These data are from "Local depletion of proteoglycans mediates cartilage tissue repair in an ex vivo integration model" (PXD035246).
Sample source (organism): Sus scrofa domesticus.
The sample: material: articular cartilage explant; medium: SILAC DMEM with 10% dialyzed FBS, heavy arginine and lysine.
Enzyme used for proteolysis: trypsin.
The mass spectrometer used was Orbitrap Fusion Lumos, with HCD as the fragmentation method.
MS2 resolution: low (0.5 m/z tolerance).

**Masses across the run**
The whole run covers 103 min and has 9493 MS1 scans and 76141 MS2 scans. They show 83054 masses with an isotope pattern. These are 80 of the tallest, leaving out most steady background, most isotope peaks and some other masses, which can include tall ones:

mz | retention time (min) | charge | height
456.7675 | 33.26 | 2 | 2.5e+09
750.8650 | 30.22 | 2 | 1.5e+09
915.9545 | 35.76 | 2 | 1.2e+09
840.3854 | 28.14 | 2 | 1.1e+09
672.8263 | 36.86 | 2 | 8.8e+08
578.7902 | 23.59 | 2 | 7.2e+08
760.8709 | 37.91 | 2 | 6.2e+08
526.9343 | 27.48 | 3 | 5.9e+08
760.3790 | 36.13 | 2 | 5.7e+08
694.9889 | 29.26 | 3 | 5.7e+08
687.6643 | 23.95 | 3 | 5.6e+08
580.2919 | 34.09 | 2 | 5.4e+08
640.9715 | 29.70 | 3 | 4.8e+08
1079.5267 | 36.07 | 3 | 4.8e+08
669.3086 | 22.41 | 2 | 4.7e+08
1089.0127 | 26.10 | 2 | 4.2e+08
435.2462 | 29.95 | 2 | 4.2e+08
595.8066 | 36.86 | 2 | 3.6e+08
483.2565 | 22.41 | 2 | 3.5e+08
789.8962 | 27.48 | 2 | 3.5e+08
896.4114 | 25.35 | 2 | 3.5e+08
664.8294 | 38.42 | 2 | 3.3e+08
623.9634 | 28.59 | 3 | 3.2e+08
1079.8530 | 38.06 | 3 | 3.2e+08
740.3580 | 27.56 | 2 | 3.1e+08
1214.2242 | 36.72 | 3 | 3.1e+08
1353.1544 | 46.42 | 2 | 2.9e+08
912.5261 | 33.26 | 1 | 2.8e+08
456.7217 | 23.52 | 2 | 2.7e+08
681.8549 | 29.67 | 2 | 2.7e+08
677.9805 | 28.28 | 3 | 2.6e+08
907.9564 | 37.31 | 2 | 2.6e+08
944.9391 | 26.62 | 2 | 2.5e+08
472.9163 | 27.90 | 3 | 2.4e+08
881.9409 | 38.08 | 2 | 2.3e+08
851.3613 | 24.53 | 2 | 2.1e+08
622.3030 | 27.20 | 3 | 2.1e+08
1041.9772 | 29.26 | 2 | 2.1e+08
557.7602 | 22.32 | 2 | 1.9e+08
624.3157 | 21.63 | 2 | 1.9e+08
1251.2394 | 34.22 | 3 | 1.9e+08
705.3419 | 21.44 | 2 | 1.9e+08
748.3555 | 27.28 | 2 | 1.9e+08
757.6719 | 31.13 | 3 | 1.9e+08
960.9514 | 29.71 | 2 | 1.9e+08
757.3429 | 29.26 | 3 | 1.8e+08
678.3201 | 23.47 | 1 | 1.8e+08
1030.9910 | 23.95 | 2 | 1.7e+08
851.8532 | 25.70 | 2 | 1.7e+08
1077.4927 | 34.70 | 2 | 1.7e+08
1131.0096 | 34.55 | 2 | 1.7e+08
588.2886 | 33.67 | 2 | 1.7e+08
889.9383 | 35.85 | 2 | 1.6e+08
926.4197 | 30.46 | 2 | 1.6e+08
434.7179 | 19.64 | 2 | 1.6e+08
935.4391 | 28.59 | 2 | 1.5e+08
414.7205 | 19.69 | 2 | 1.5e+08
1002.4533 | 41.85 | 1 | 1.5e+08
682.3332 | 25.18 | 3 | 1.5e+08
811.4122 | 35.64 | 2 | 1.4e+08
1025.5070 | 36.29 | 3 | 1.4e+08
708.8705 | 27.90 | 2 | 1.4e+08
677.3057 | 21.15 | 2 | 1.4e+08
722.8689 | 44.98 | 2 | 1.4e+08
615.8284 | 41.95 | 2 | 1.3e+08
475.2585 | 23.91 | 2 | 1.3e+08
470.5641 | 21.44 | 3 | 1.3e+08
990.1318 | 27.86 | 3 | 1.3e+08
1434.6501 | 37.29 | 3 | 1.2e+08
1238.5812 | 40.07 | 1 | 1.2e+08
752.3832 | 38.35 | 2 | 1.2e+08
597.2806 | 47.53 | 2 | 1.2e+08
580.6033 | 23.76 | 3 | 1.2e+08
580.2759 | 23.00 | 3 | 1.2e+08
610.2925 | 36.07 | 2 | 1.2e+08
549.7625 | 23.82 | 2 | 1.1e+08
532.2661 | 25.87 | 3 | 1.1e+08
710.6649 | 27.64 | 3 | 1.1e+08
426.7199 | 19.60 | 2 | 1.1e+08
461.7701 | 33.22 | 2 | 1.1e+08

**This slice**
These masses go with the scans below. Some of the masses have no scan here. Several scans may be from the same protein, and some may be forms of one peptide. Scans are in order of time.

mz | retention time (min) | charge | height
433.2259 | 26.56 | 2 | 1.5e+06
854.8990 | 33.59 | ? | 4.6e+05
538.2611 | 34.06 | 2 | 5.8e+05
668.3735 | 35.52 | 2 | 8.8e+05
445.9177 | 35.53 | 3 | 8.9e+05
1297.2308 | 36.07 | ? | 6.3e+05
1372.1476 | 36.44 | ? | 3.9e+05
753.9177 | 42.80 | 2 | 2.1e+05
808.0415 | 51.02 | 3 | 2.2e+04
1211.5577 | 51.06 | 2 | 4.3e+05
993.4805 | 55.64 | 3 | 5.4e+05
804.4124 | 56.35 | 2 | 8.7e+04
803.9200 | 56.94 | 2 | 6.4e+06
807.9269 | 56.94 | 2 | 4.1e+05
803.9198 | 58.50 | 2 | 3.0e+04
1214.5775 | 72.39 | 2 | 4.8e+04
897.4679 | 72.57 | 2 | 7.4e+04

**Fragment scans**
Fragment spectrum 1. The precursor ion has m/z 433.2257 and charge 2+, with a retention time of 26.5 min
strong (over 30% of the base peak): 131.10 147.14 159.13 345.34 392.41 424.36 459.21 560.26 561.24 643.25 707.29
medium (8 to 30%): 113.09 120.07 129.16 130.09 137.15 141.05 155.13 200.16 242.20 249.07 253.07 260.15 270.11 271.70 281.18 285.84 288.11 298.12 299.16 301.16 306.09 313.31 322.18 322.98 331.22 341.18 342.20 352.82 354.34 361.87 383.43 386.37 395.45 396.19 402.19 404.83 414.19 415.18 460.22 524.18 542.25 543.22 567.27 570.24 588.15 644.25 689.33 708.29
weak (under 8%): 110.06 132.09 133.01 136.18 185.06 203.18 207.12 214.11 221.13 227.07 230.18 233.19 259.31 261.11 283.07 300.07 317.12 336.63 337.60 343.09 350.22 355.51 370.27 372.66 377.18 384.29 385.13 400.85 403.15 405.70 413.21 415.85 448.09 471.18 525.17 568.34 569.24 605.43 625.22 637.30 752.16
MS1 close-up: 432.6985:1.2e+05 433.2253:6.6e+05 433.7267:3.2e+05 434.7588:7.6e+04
Peak annotations: {"147.14": "y_1 +K", "260.15": "y_2 +L", "331.22": "y_3 +A", "402.19": "y_4 +A", "459.21": "y_5 +G", "560.26": "y_6 +T", "707.29": "y_7 +M[+15.9949]", "354.34": "y_7++", "404.83": "y_8++ +T", "159.13": "b_2 +GT", "306.09": "b_3 +M[+15.9949]", "542.25": "y_6-H2O", "689.33": "y_7-H2O", "141.05": "b_2-H2O", "288.11": "b_3-H2O", "588.15": "b_7-H2O", "131.10": "a_2", "424.36": "precursor-H2O++", "403.15": "y_4 M+1", "460.22": "y_5 M+1", "561.24": "y_6 M+1", "708.29": "y_7 M+1"}
Likeliest peptide: GTM[+15.9949]TGAALK (prob. 0.99)
Protein: Matrilin-1 (MATN1, A0A4X1SK61)

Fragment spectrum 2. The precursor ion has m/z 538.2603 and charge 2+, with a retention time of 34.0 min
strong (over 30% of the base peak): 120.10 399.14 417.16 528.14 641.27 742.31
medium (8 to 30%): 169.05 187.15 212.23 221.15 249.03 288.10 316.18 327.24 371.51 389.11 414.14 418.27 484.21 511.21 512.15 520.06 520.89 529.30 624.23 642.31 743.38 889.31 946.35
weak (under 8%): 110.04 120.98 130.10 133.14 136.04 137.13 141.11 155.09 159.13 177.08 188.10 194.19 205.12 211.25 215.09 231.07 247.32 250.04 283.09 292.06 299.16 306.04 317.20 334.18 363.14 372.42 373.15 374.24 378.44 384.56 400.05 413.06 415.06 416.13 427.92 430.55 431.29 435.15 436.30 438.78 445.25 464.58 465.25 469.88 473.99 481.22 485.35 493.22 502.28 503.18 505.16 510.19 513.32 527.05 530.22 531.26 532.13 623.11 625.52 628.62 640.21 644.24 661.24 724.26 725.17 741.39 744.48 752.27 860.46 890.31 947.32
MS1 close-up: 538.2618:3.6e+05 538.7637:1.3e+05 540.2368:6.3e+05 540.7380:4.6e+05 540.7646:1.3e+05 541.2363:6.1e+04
Peak annotations: {"155.09": "y_1 +K[+8.0142]", "212.23": "y_2 +G", "327.24": "y_3 +D", "414.14": "y_4 +S", "528.14": "y_5 +N", "641.27": "y_6 +L", "742.31": "y_7 +T", "371.51": "y_7++", "889.31": "y_8 +F", "946.35": "y_9 +G", "187.15": "b_2 +EG", "334.18": "b_3 +F", "435.15": "b_4 +T", "510.19": "y_5-H2O", "511.21": "y_5-NH3", "624.23": "y_6-NH3", "169.05": "b_2-H2O", "316.18": "b_3-H2O", "417.16": "b_4-H2O", "644.24": "b_6-H2O", "306.04": "a_3", "120.10": "immonium F", "415.06": "y_4 M+1", "418.27": "b_4-H2O M+1", "642.31": "y_6 M+1", "743.38": "y_7 M+1", "890.31": "y_8 M+1", "947.32": "y_9 M+1"}
Likeliest peptide: EGFTLNSDGK[+8.0142] (prob. 0.99)
Protein: Matrilin-1 (MATN1, A0A4X1SK61)

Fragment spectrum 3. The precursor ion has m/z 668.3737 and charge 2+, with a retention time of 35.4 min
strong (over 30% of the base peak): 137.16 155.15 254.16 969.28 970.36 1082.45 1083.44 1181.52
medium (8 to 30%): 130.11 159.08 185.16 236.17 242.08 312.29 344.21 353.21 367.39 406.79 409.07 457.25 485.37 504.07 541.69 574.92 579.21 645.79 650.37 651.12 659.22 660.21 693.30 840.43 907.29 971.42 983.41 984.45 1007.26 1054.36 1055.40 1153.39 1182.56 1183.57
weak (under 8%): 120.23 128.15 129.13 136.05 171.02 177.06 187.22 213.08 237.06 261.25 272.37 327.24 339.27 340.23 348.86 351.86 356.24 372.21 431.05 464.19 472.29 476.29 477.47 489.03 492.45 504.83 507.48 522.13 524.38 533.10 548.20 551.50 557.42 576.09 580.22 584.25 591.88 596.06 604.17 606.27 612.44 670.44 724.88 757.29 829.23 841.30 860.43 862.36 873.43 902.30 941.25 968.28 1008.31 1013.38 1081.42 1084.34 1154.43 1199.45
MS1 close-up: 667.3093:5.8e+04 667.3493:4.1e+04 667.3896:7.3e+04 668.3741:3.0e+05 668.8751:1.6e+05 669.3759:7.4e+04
Peak annotations: {"155.15": "y_1 +K[+8.0142]", "254.16": "y_2 +V", "367.39": "y_3 +L", "757.29": "y_6 +NFE", "983.41": "y_8 +PE", "187.22": "b_2 +SV", "353.21": "b_3 +R[+10.0083]", "579.21": "b_5 +PE", "693.30": "b_6 +N", "840.43": "b_7 +F", "969.28": "b_8 +E", "485.37": "b_8++", "1082.45": "b_9 +L", "541.69": "b_9++", "1181.52": "b_10 +V", "137.16": "y_1-H2O", "236.17": "y_2-H2O", "159.08": "a_2", "659.22": "precursor-H2O++", "120.23": "immonium F", "841.30": "b_7 M+1", "970.36": "b_8 M+1", "984.45": "y_8 M+1", "1083.44": "b_9 M+1", "1182.56": "b_10 M+1"}
Likeliest peptide: SVR[+10.0083]PENFELVK[+8.0142] (prob. 0.99)
Protein: Matrilin-1 (MATN1, A0A4X1SK61)

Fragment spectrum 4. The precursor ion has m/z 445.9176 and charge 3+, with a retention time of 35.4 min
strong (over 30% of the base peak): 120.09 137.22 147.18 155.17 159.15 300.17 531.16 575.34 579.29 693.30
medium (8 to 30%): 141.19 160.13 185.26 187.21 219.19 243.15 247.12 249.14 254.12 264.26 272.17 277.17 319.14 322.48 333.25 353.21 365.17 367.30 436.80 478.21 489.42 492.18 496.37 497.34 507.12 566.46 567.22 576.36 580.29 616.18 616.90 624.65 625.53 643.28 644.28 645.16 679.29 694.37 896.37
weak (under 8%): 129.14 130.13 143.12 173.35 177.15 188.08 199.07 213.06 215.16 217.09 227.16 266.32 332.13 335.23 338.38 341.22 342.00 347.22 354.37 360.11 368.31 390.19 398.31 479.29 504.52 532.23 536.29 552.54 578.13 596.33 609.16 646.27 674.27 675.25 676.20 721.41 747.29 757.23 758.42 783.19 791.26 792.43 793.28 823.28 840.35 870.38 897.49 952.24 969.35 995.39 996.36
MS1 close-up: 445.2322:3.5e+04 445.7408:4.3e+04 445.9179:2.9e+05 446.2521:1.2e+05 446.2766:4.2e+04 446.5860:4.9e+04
The same neutral mass as scan 3, in a different charge state and at about the same time. Recurring here: scan 3's b_3, b_5, b_6, b_7, b_8, y_1, y_2 and y_3.
Peak annotations: {"155.17": "y_1 +K[+8.0142]", "254.12": "y_2 +V", "367.30": "y_3 +L", "496.37": "y_4 +E", "643.28": "y_5 +F", "322.48": "y_5++", "492.18": "y_8++ +PEN", "575.34": "y_9++ +R[+10.0083]", "187.21": "b_2 +SV", "353.21": "b_3 +R[+10.0083]", "579.29": "b_5 +PE", "693.30": "b_6 +N", "347.22": "b_6++", "840.35": "b_7 +F", "969.35": "b_8 +E", "137.22": "y_1-H2O", "478.21": "y_4-H2O", "566.46": "y_9-H2O++", "335.23": "b_3-H2O", "159.15": "a_2", "120.09": "immonium F", "354.37": "b_3 M+1", "368.31": "y_3 M+1", "497.34": "y_4 M+1", "580.29": "b_5 M+1", "694.37": "b_6 M+1"}
Likeliest peptide: SVR[+10.0083]PENFELVK[+8.0142] (prob. 0.99)
Protein: Matrilin-1 (MATN1, A0A4X1SK61)

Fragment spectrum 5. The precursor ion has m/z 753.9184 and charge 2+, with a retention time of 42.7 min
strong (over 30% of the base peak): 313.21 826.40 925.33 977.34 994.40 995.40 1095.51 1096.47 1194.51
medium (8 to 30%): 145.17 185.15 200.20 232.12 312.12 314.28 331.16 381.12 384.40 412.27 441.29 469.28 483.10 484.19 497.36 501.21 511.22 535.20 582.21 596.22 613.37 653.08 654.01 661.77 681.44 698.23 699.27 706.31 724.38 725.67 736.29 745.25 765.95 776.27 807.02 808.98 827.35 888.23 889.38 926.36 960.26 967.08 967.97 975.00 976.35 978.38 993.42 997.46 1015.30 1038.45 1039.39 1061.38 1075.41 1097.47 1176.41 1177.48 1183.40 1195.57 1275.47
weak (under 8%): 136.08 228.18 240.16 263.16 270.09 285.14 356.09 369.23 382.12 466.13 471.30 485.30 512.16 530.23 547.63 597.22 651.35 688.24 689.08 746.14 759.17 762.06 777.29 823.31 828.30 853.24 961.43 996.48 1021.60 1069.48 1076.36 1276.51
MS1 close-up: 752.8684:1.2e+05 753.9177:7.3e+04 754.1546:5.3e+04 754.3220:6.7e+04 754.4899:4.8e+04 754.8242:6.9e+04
Peak annotations: {"535.20": "y_5", "698.23": "y_6 +Y", "826.40": "y_7 +Q", "925.33": "y_8 +V", "1038.45": "y_9 +L", "1095.51": "y_10 +G", "1194.51": "y_11 +V", "661.77": "y_12++ +Q", "185.15": "b_2 +LA", "313.21": "b_3 +Q", "412.27": "b_4 +V", "469.28": "b_5 +G", "582.21": "b_6 +L", "681.44": "b_7 +V", "285.14": "a_3", "441.29": "a_5", "136.08": "immonium Y", "699.27": "y_6 M+1", "827.35": "y_7 M+1", "926.36": "y_8 M+1", "1039.39": "y_9 M+1", "1096.47": "y_10 M+1", "1195.57": "y_11 M+1"}
Likeliest peptide: LAQVGLVQYSSSVR (prob. 0.99)
Protein: Matrilin-1 (MATN1, A0A4X1SK61)

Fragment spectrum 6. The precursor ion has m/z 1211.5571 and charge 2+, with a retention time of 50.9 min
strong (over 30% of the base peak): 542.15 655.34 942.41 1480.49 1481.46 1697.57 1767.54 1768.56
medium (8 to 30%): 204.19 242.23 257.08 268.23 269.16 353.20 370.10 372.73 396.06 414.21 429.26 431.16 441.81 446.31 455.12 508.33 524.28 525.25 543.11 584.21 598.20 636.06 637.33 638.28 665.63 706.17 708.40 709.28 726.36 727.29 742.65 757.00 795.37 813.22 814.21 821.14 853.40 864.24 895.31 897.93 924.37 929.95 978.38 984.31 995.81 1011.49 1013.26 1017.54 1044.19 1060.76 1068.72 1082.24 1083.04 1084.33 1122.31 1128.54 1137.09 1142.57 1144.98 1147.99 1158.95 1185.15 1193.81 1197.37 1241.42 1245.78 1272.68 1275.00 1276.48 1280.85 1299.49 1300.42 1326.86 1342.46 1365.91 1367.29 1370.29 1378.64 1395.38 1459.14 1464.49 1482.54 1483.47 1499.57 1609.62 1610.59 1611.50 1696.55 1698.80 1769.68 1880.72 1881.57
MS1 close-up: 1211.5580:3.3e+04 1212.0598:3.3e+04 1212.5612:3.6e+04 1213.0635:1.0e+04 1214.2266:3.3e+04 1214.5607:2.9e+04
Peak annotations: {"1011.49": "y_8", "1480.49": "y_12", "1609.62": "y_13 +E", "1696.55": "y_14 +S", "1767.54": "y_15 +A", "1880.72": "y_16 +I", "414.21": "b_4", "542.15": "b_5 +Q", "655.34": "b_6 +I", "726.36": "b_7 +A", "813.22": "b_8 +S", "942.41": "b_9 +E", "1122.31": "y_9-H2O", "396.06": "b_4-H2O", "524.28": "b_5-H2O", "637.33": "b_6-H2O", "708.40": "b_7-H2O", "795.37": "b_8-H2O", "924.37": "b_9-H2O", "727.29": "b_7 M+1", "814.21": "b_8 M+1", "1610.59": "y_13 M+1", "1768.56": "y_15 M+1", "1881.57": "y_16 M+1"}
Likeliest peptide: ATLQQIASEPQDEHVDYVESY (prob. 0.99)
Protein: Matrilin-1 (MATN1, A0A4X1SK61)

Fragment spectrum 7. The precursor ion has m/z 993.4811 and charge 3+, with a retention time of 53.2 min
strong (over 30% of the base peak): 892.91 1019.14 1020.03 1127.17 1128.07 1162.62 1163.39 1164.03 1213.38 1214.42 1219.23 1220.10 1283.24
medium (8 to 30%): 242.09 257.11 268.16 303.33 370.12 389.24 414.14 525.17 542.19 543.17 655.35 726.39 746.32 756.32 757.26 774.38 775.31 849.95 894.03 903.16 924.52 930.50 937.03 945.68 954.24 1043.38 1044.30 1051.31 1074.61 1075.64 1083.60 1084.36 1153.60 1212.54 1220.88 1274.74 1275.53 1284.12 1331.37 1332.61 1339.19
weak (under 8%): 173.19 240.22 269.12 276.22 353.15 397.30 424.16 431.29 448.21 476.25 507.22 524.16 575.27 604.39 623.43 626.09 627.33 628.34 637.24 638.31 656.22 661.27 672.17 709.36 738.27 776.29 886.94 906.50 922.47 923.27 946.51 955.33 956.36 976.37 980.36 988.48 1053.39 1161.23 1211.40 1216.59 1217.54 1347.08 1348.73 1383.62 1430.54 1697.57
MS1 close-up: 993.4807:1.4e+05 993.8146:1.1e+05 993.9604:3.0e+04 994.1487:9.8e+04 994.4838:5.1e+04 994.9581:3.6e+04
Compared with scan 6, this peptide measures about 556.32 Da heavier. The peaks in common include scan 6's b_4, b_5, b_6 and b_7.
Peak annotations: {"276.22": "y_2 +EK", "389.24": "y_3 +I", "575.27": "y_5 +SV", "738.27": "y_6 +Y", "1053.39": "y_9 +VES", "1216.59": "y_10 +Y", "1331.37": "y_11 +D", "1430.54": "y_12 +V", "906.50": "y_15++ +DEH", "1019.14": "y_17++ +PQ", "1083.60": "y_18++ +E", "1127.17": "y_19++ +S", "1162.62": "y_20++ +A", "1219.23": "y_21++ +I", "1283.24": "y_22++ +Q", "1347.08": "y_23++ +Q", "173.19": "b_2 +AT", "414.14": "b_4 +LQ", "542.19": "b_5 +Q", "655.35": "b_6 +I", "726.39": "b_7 +A", "1074.61": "y_18-H2O++", "1153.60": "y_20-H2O++", "268.16": "b_3-H2O", "524.16": "b_5-H2O", "525.17": "b_5-NH3", "637.24": "b_6-H2O", "709.36": "b_7-NH3", "924.52": "b_9-H2O", "954.24": "y_8 or b_17-H2O++", "656.22": "b_6 M+1"}
Likeliest peptide: ATLQQIASEPQDEHVDYVESYSVIEK (prob. 0.99)
Protein: Matrilin-1 (MATN1, A0A4X1SK61)

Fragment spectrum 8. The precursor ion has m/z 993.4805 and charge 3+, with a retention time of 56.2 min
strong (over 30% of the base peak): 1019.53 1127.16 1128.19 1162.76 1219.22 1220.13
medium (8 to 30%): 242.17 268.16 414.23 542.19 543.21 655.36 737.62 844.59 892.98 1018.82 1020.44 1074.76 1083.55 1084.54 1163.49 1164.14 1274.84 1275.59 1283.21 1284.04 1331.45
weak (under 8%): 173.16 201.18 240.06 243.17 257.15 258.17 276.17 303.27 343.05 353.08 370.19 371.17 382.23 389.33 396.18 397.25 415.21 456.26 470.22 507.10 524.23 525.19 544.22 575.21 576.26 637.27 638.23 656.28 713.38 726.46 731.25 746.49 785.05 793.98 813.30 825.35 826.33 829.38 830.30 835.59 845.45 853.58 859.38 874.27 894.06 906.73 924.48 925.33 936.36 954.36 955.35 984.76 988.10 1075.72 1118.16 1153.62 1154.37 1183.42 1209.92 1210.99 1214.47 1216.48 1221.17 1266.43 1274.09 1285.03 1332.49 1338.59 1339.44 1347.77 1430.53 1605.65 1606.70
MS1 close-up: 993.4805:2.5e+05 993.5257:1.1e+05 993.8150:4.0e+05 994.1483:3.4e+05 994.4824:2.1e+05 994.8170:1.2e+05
The same precursor as scan 7, but 3 min later. Shared peaks include that scan's y_11, y_12, y_17++, y_18++, y_19++, y_20++, y_21++ and y_22++.
Peak annotations: {"276.17": "y_2 +EK", "389.33": "y_3 +I", "575.21": "y_5 +SV", "825.35": "y_7 +SY", "1216.48": "y_10 +YVE", "1331.45": "y_11 +D", "1430.53": "y_12 +V", "1018.82": "y_17++", "1083.55": "y_18++ +E", "1127.16": "y_19++ +S", "1162.76": "y_20++ +A", "1219.22": "y_21++ +I", "1283.21": "y_22++ +Q", "173.16": "b_2 +AT", "414.23": "b_4 +LQ", "542.19": "b_5 +Q", "655.36": "b_6 +I", "726.46": "b_7 +A", "470.22": "y_4-H2O", "268.16": "b_3-H2O", "396.18": "b_4-H2O", "397.25": "b_4-NH3", "524.23": "b_5-H2O", "525.19": "b_5-NH3", "637.27": "b_6-H2O", "924.48": "b_9-H2O", "1074.76": "y_18-H2O++ or y_18-NH3++", "415.21": "b_4 M+1", "1332.49": "y_11 M+1"}
Likeliest peptide: ATLQQIASEPQDEHVDYVESYSVIEK (prob. 0.99)
Protein: Matrilin-1 (MATN1, A0A4X1SK61)

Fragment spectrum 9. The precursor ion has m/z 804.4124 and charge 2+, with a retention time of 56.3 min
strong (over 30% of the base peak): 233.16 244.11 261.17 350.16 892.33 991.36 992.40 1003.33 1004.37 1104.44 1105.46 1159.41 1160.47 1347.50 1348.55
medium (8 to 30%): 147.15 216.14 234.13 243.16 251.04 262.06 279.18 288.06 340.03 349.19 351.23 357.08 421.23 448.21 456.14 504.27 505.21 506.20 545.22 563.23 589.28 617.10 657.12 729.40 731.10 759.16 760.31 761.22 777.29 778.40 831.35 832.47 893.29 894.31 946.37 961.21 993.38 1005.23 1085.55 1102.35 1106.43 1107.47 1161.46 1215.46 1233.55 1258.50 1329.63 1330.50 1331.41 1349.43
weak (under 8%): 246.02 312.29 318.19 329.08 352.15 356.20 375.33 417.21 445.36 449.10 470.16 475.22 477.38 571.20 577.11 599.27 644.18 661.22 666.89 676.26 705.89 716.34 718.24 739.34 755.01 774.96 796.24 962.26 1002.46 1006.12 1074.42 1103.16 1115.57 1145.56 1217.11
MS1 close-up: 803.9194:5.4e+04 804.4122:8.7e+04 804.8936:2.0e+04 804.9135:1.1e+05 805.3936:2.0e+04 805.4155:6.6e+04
Peak annotations: {"147.15": "y_1 +K", "262.06": "y_2 +D", "349.19": "y_3 +S", "448.21": "y_4 +V", "563.23": "y_5 +D", "676.26": "y_6 +L", "777.29": "y_7 +T", "892.33": "y_8 +D", "991.36": "y_9 +V", "1104.44": "y_10 +I", "1233.55": "y_11 +Q[+0.9840]", "1347.50": "y_12 +N", "261.17": "b_2 +FI", "504.27": "b_4 +NQ[+0.9840]", "716.34": "b_6 +IV", "831.35": "b_7 +D", "545.22": "y_5-H2O", "760.31": "y_7-NH3", "1330.50": "y_12-NH3", "357.08": "b_3-H2O", "599.27": "b_5-H2O", "233.16": "a_2", "589.28": "a_5", "617.10": "b_5 or y_11++", "1329.63": "b_12-NH3 or y_12-H2O", "778.40": "y_7 M+1", "893.29": "y_8 M+1", "1331.41": "y_12-NH3 M+1"}
Likeliest peptide: FINQ[+0.9840]IVDTLDVSDK (prob. 0.95)
Protein: Matrilin-1 (MATN1, A0A4X1SK61)

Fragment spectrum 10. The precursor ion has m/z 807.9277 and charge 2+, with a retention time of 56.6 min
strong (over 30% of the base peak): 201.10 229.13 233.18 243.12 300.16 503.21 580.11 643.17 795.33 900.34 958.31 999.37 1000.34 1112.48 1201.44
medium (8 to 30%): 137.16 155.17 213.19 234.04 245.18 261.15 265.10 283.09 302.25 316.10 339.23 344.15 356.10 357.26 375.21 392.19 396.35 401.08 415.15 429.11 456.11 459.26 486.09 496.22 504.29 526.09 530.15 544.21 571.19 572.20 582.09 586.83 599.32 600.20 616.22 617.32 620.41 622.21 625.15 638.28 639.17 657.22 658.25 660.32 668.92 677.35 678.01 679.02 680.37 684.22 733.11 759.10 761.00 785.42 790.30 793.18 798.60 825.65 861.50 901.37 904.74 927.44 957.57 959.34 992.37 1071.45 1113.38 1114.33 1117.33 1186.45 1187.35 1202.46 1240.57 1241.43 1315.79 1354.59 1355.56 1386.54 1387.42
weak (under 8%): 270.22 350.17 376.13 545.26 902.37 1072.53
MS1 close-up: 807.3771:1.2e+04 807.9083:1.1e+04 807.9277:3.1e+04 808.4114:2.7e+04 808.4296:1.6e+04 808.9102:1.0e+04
Against scan 9, this peptide measures about 7.03 Da heavier. Shared peaks include that scan's b_2. Moved by the same mass: that scan's y_11 to 1240.57, y_12 to 1354.59.
Peak annotations: {"155.17": "y_1 +K[+8.0142]", "270.22": "y_2 +D", "456.11": "y_4 +VS", "571.19": "y_5 +D", "684.22": "y_6 +L", "785.42": "y_7 +T", "900.34": "y_8 +D", "999.37": "y_9 +V", "1112.48": "y_10 +I", "1240.57": "y_11 +Q", "1354.59": "y_12 +N", "678.01": "y_12++", "261.15": "b_2 +FI", "375.21": "b_3 +N", "503.21": "b_4 +Q", "616.22": "b_5 +I", "243.12": "b_2-H2O", "486.09": "b_4-NH3", "599.32": "b_5-NH3", "233.18": "a_2", "357.26": "y_3 or b_3-H2O", "504.29": "b_4 M+1", "901.37": "y_8 M+1", "1000.34": "y_9 M+1", "1113.38": "y_10 M+1", "1241.43": "y_11 M+1"}
Likeliest peptide: FINQIVDTLDVSDK[+8.0142] (prob. 0.99)
Protein: Matrilin-1 (MATN1, A0A4X1SK61)

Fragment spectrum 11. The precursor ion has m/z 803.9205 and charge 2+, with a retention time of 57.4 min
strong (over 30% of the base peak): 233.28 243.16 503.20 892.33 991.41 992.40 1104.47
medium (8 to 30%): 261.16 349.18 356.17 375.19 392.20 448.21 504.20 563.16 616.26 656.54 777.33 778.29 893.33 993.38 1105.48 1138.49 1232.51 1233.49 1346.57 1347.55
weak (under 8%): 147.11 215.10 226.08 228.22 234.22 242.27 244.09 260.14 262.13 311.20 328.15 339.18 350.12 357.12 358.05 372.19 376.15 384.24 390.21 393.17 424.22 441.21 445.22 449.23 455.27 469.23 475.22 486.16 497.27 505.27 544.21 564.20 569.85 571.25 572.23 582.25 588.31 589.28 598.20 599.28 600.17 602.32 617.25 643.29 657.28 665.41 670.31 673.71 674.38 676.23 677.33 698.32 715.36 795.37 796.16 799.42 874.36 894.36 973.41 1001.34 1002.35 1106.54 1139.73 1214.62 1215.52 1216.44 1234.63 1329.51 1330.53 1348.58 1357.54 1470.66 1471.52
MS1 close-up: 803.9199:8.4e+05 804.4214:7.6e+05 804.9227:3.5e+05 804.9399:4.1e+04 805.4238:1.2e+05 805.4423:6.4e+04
Against scan 9, the neutral mass is about 0.98 Da lighter. The peaks in common include that scan's y_3, y_4, y_5, y_6, y_7, y_8, y_9 and y_10.
Peak annotations: {"147.11": "y_1 +K", "349.18": "y_3 +SD", "448.21": "y_4 +V", "563.16": "y_5 +D", "676.23": "y_6 +L", "777.33": "y_7 +T", "892.33": "y_8 +D", "991.41": "y_9 +V", "1104.47": "y_10 +I", "1232.51": "y_11 +Q", "1346.57": "y_12 +N", "261.16": "b_2 +FI", "375.19": "b_3 +N", "503.20": "b_4 +Q", "616.26": "b_5 +I", "715.36": "b_6 +V", "874.36": "y_8-H2O", "973.41": "y_9-H2O", "1214.62": "y_11-H2O", "1215.52": "y_11-NH3", "1329.51": "y_12-NH3", "243.16": "b_2-H2O", "486.16": "b_4-NH3", "599.28": "b_5-NH3", "698.32": "b_6-NH3", "233.28": "a_2", "475.22": "a_4", "588.31": "a_5", "350.12": "y_3 M+1", "376.15": "b_3 M+1", "449.23": "y_4 M+1", "504.20": "b_4 M+1", "564.20": "y_5 M+1", "600.17": "b_5-NH3 M+1", "617.25": "b_5 M+1", "677.33": "y_6 M+1", "778.29": "y_7 M+1", "893.33": "y_8 M+1", "992.40": "y_9 M+1", "1105.48": "y_10 M+1", "1216.44": "y_11-NH3 M+1", "1233.49": "y_11 M+1", "1330.53": "y_12-NH3 M+1", "1347.55": "y_12 M+1"}
Likeliest peptide: FINQIVDTLDVSDK (prob. 0.99)
Protein: Matrilin-1 (MATN1, A0A4X1SK61)

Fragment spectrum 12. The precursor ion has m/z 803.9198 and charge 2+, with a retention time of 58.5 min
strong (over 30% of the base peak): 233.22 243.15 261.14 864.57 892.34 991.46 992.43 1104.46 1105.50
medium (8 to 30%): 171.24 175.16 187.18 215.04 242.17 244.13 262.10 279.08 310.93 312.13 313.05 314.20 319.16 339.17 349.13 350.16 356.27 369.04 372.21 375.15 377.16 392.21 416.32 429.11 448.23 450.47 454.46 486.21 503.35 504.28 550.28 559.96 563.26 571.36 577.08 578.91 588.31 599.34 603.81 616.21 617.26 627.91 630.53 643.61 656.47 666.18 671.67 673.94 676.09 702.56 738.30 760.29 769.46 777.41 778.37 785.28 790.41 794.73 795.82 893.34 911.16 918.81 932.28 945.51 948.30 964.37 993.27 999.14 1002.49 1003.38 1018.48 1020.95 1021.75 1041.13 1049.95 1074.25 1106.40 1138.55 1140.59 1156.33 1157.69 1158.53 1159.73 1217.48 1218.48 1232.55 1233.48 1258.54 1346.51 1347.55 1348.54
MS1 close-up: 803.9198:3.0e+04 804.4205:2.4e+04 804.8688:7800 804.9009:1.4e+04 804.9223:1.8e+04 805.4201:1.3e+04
The same precursor as scan 11. The peaks in common include scan 11's y_4, y_5, y_7, y_8, y_9, y_10, y_11 and y_12.
Peak annotations: {"262.10": "y_2 +DK", "349.13": "y_3 +S", "448.23": "y_4 +V", "563.26": "y_5 +D", "777.41": "y_7 +TL", "892.34": "y_8 +D", "991.46": "y_9 +V", "1104.46": "y_10 +I", "1232.55": "y_11 +Q", "1346.51": "y_12 +N", "673.94": "y_12++", "261.14": "b_2 +FI", "375.15": "b_3 +N", "503.35": "b_4 +Q", "616.21": "b_5 +I", "1258.54": "b_11", "760.29": "y_7-NH3", "243.15": "b_2-H2O", "486.21": "b_4-NH3", "599.34": "b_5-NH3", "233.22": "a_2", "588.31": "a_5", "504.28": "b_4 M+1", "778.37": "y_7 M+1", "893.34": "y_8 M+1", "992.43": "y_9 M+1", "1105.50": "y_10 M+1", "1347.55": "y_12 M+1"}
Likeliest peptide: FINQIVDTLDVSDK (prob. 0.99)
Protein: Matrilin-1 (MATN1, A0A4X1SK61)

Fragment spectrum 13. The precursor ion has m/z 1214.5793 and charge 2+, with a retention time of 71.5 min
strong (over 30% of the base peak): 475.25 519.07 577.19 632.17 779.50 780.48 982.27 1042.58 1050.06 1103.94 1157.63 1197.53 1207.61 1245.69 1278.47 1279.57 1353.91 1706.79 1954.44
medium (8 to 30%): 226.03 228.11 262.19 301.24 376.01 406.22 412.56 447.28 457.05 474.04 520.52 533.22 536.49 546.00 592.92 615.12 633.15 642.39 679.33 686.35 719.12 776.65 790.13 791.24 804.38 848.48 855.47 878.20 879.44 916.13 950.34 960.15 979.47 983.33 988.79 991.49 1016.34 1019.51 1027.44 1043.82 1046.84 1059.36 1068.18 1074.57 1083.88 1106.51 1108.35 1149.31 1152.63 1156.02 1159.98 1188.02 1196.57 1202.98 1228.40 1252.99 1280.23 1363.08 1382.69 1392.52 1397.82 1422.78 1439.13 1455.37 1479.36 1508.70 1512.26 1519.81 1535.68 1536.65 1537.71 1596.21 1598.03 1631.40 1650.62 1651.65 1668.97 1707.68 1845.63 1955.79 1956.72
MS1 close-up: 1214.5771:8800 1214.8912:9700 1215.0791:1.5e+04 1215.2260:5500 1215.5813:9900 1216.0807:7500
Peak annotations: {"406.22": "y_4", "519.07": "y_5 +I", "632.17": "y_6 +L", "779.50": "y_7 +F", "991.49": "y_9 +LV", "1106.51": "y_10 +D", "1207.61": "y_11 +T", "1278.47": "y_12 +A", "1535.68": "y_15 +GSL", "1706.79": "y_18 +GGG", "262.19": "b_2 +TC[+57.0215]", "376.01": "b_3 +N", "475.25": "b_4 +V", "950.34": "b_10", "457.05": "b_4-H2O", "447.28": "a_4", "633.15": "y_6 M+1", "1536.65": "y_15 M+1", "1707.68": "y_18 M+1"}
Likeliest peptide: TC[+57.0215]NVC[+57.0215]SGGGGSLATDLVFLIDGSK (prob. 0.99)
Protein: Matrilin-1 (MATN1, A0A4X1SK61)

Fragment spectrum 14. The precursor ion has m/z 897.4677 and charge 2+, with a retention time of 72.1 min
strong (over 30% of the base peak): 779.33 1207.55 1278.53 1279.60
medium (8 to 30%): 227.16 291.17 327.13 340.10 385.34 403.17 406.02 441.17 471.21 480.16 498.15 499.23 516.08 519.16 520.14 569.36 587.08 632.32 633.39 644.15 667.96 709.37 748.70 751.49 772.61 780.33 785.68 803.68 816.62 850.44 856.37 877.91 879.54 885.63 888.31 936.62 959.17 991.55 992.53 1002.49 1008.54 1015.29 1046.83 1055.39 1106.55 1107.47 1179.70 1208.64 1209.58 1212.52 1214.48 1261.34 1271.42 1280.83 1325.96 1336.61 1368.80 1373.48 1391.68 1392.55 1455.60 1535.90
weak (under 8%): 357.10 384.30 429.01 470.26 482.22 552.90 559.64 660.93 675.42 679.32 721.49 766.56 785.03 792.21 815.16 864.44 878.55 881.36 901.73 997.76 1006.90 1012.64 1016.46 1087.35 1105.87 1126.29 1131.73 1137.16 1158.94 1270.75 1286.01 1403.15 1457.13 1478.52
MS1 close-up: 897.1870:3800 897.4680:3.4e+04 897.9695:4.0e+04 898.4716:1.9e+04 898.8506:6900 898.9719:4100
Compared with scan 13, this peptide measures about 634.22 Da lighter. The peaks in common include scan 13's y_5, y_6, y_7, y_9, y_10, y_11, y_12 and y_15.
Peak annotations: {"291.17": "y_3 +GSK", "406.02": "y_4 +D", "519.16": "y_5 +I", "632.32": "y_6 +L", "779.33": "y_7 +F", "878.55": "y_8 +V", "991.55": "y_9 +L", "1106.55": "y_10 +D", "1207.55": "y_11 +T", "1278.53": "y_12 +A", "1391.68": "y_13 +L", "1535.90": "y_15 +GS", "403.17": "b_6", "516.08": "b_7 +L", "587.08": "b_8 +A", "1015.29": "b_12", "498.15": "b_7-H2O", "992.53": "y_9 M+1", "1208.64": "y_11 M+1", "1279.60": "y_12 M+1"}
Likeliest peptide: SGGGGSLATDLVFLIDGSK (prob. 0.99)
Protein: Matrilin-1 (MATN1, A0A4X1SK61)

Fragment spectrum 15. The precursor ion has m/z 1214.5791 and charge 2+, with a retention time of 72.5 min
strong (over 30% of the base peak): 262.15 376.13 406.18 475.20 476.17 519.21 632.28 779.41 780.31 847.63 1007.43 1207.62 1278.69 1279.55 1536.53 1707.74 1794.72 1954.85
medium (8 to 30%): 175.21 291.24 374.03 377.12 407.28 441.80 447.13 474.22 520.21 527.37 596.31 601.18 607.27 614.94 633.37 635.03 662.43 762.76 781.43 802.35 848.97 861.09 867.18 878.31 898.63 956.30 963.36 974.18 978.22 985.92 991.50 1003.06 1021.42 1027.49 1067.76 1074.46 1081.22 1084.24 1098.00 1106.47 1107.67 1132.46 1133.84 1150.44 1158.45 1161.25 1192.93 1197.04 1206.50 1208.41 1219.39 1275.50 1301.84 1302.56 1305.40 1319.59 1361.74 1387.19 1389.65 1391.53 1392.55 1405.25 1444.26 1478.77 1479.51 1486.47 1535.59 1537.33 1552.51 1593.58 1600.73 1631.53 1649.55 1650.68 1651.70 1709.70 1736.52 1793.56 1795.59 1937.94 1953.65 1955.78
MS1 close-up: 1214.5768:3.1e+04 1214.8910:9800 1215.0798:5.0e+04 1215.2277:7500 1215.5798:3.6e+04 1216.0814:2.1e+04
The same precursor as scan 13. Recurring here: that scan's y_4, y_5, y_6, y_7, y_9, y_10, y_11 and y_12.
Peak annotations: {"291.24": "y_3 +GSK", "406.18": "y_4 +D", "519.21": "y_5 +I", "632.28": "y_6 +L", "779.41": "y_7 +F", "991.50": "y_9 +LV", "1106.47": "y_10 +D", "1207.62": "y_11 +T", "1278.69": "y_12 +A", "1478.77": "y_14 +SL", "1084.24": "y_22++", "262.15": "b_2 +TC[+57.0215]", "376.13": "b_3 +N", "475.20": "b_4 +V", "1150.44": "b_12", "1132.46": "b_12-H2O", "447.13": "a_4", "607.27": "a_5", "377.12": "b_3 M+1", "407.28": "y_4 M+1", "520.21": "y_5 M+1", "633.37": "y_6 M+1", "780.31": "y_7 M+1"}
Likeliest peptide: TC[+57.0215]NVC[+57.0215]SGGGGSLATDLVFLIDGSK (prob. 0.99)
Protein: Matrilin-1 (MATN1, A0A4X1SK61)

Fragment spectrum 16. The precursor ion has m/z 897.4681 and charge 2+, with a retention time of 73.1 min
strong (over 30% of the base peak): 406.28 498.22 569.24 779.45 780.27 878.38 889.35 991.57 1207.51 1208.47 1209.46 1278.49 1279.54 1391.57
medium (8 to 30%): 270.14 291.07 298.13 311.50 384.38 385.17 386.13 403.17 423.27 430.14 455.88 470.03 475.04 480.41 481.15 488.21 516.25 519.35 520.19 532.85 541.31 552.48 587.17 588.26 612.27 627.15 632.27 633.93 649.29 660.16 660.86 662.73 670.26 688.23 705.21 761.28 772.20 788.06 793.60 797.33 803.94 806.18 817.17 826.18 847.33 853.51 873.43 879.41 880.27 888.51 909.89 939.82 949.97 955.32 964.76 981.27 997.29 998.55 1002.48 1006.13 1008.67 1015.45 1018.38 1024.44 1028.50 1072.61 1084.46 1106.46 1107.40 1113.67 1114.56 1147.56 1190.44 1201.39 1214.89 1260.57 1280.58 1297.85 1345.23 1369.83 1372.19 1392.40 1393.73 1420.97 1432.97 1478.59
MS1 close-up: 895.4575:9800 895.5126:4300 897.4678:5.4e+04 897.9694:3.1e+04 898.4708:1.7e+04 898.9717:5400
Same precursor as scan 14. Recurring here: scan 14's y_6, y_7, y_8, y_9, y_10, y_11, y_12 and y_13.
Peak annotations: {"291.07": "y_3 +GSK", "406.28": "y_4 +D", "519.35": "y_5 +I", "632.27": "y_6 +L", "779.45": "y_7 +F", "878.38": "y_8 +V", "991.57": "y_9 +L", "1106.46": "y_10 +D", "1207.51": "y_11 +T", "1278.49": "y_12 +A", "1391.57": "y_13 +L", "1478.59": "y_14 +S", "403.17": "b_6", "516.25": "b_7 +L", "587.17": "b_8 +A", "688.23": "b_9 +T", "1015.45": "b_12 +DLV", "298.13": "b_5-H2O", "385.17": "b_6-H2O", "498.22": "b_7-H2O", "569.24": "b_8-H2O", "670.26": "b_9-H2O", "488.21": "a_7", "888.51": "precursor-H2O++", "889.35": "precursor-NH3++", "520.19": "y_5 M+1", "780.27": "y_7 M+1", "879.41": "y_8 M+1", "1208.47": "y_11 M+1", "1279.54": "y_12 M+1", "1392.40": "y_13 M+1"}
Likeliest peptide: SGGGGSLATDLVFLIDGSK (prob. 0.99)
Protein: Matrilin-1 (MATN1, A0A4X1SK61)

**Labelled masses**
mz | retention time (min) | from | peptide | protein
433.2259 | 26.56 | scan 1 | GTM[+15.9949]TGAALK | MATN1
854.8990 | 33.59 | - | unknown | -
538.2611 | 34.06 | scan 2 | EGFTLNSDGK[+8.0142] | MATN1
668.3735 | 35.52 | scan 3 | SVR[+10.0083]PENFELVK[+8.0142] | MATN1
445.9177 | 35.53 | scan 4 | SVR[+10.0083]PENFELVK[+8.0142] | MATN1
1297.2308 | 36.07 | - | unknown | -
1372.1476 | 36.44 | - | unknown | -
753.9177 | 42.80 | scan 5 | LAQVGLVQYSSSVR | MATN1
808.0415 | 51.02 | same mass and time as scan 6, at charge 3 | ATLQQIASEPQDEHVDYVESY | MATN1
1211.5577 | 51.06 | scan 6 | ATLQQIASEPQDEHVDYVESY | MATN1
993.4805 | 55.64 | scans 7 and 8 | ATLQQIASEPQDEHVDYVESYSVIEK | MATN1
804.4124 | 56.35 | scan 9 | FINQ[+0.9840]IVDTLDVSDK | MATN1
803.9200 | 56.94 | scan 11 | FINQIVDTLDVSDK | MATN1
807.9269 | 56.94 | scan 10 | FINQIVDTLDVSDK[+8.0142] | MATN1
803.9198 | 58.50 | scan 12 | FINQIVDTLDVSDK | MATN1
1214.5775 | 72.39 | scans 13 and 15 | TC[+57.0215]NVC[+57.0215]SGGGGSLATDLVFLIDGSK | MATN1
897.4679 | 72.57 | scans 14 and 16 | SGGGGSLATDLVFLIDGSK | MATN1

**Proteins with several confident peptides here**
- Scans 1, 2, 3, 4, 5, 6, 7, 8, 9, 10, 11, 12, 13, 14, 15 and 16: 9 peptides of Matrilin-1 (MATN1, A0A4X1SK61). These scans cover residues 186-211, 251-295, 297-324 and 351-359 of its 496 residues.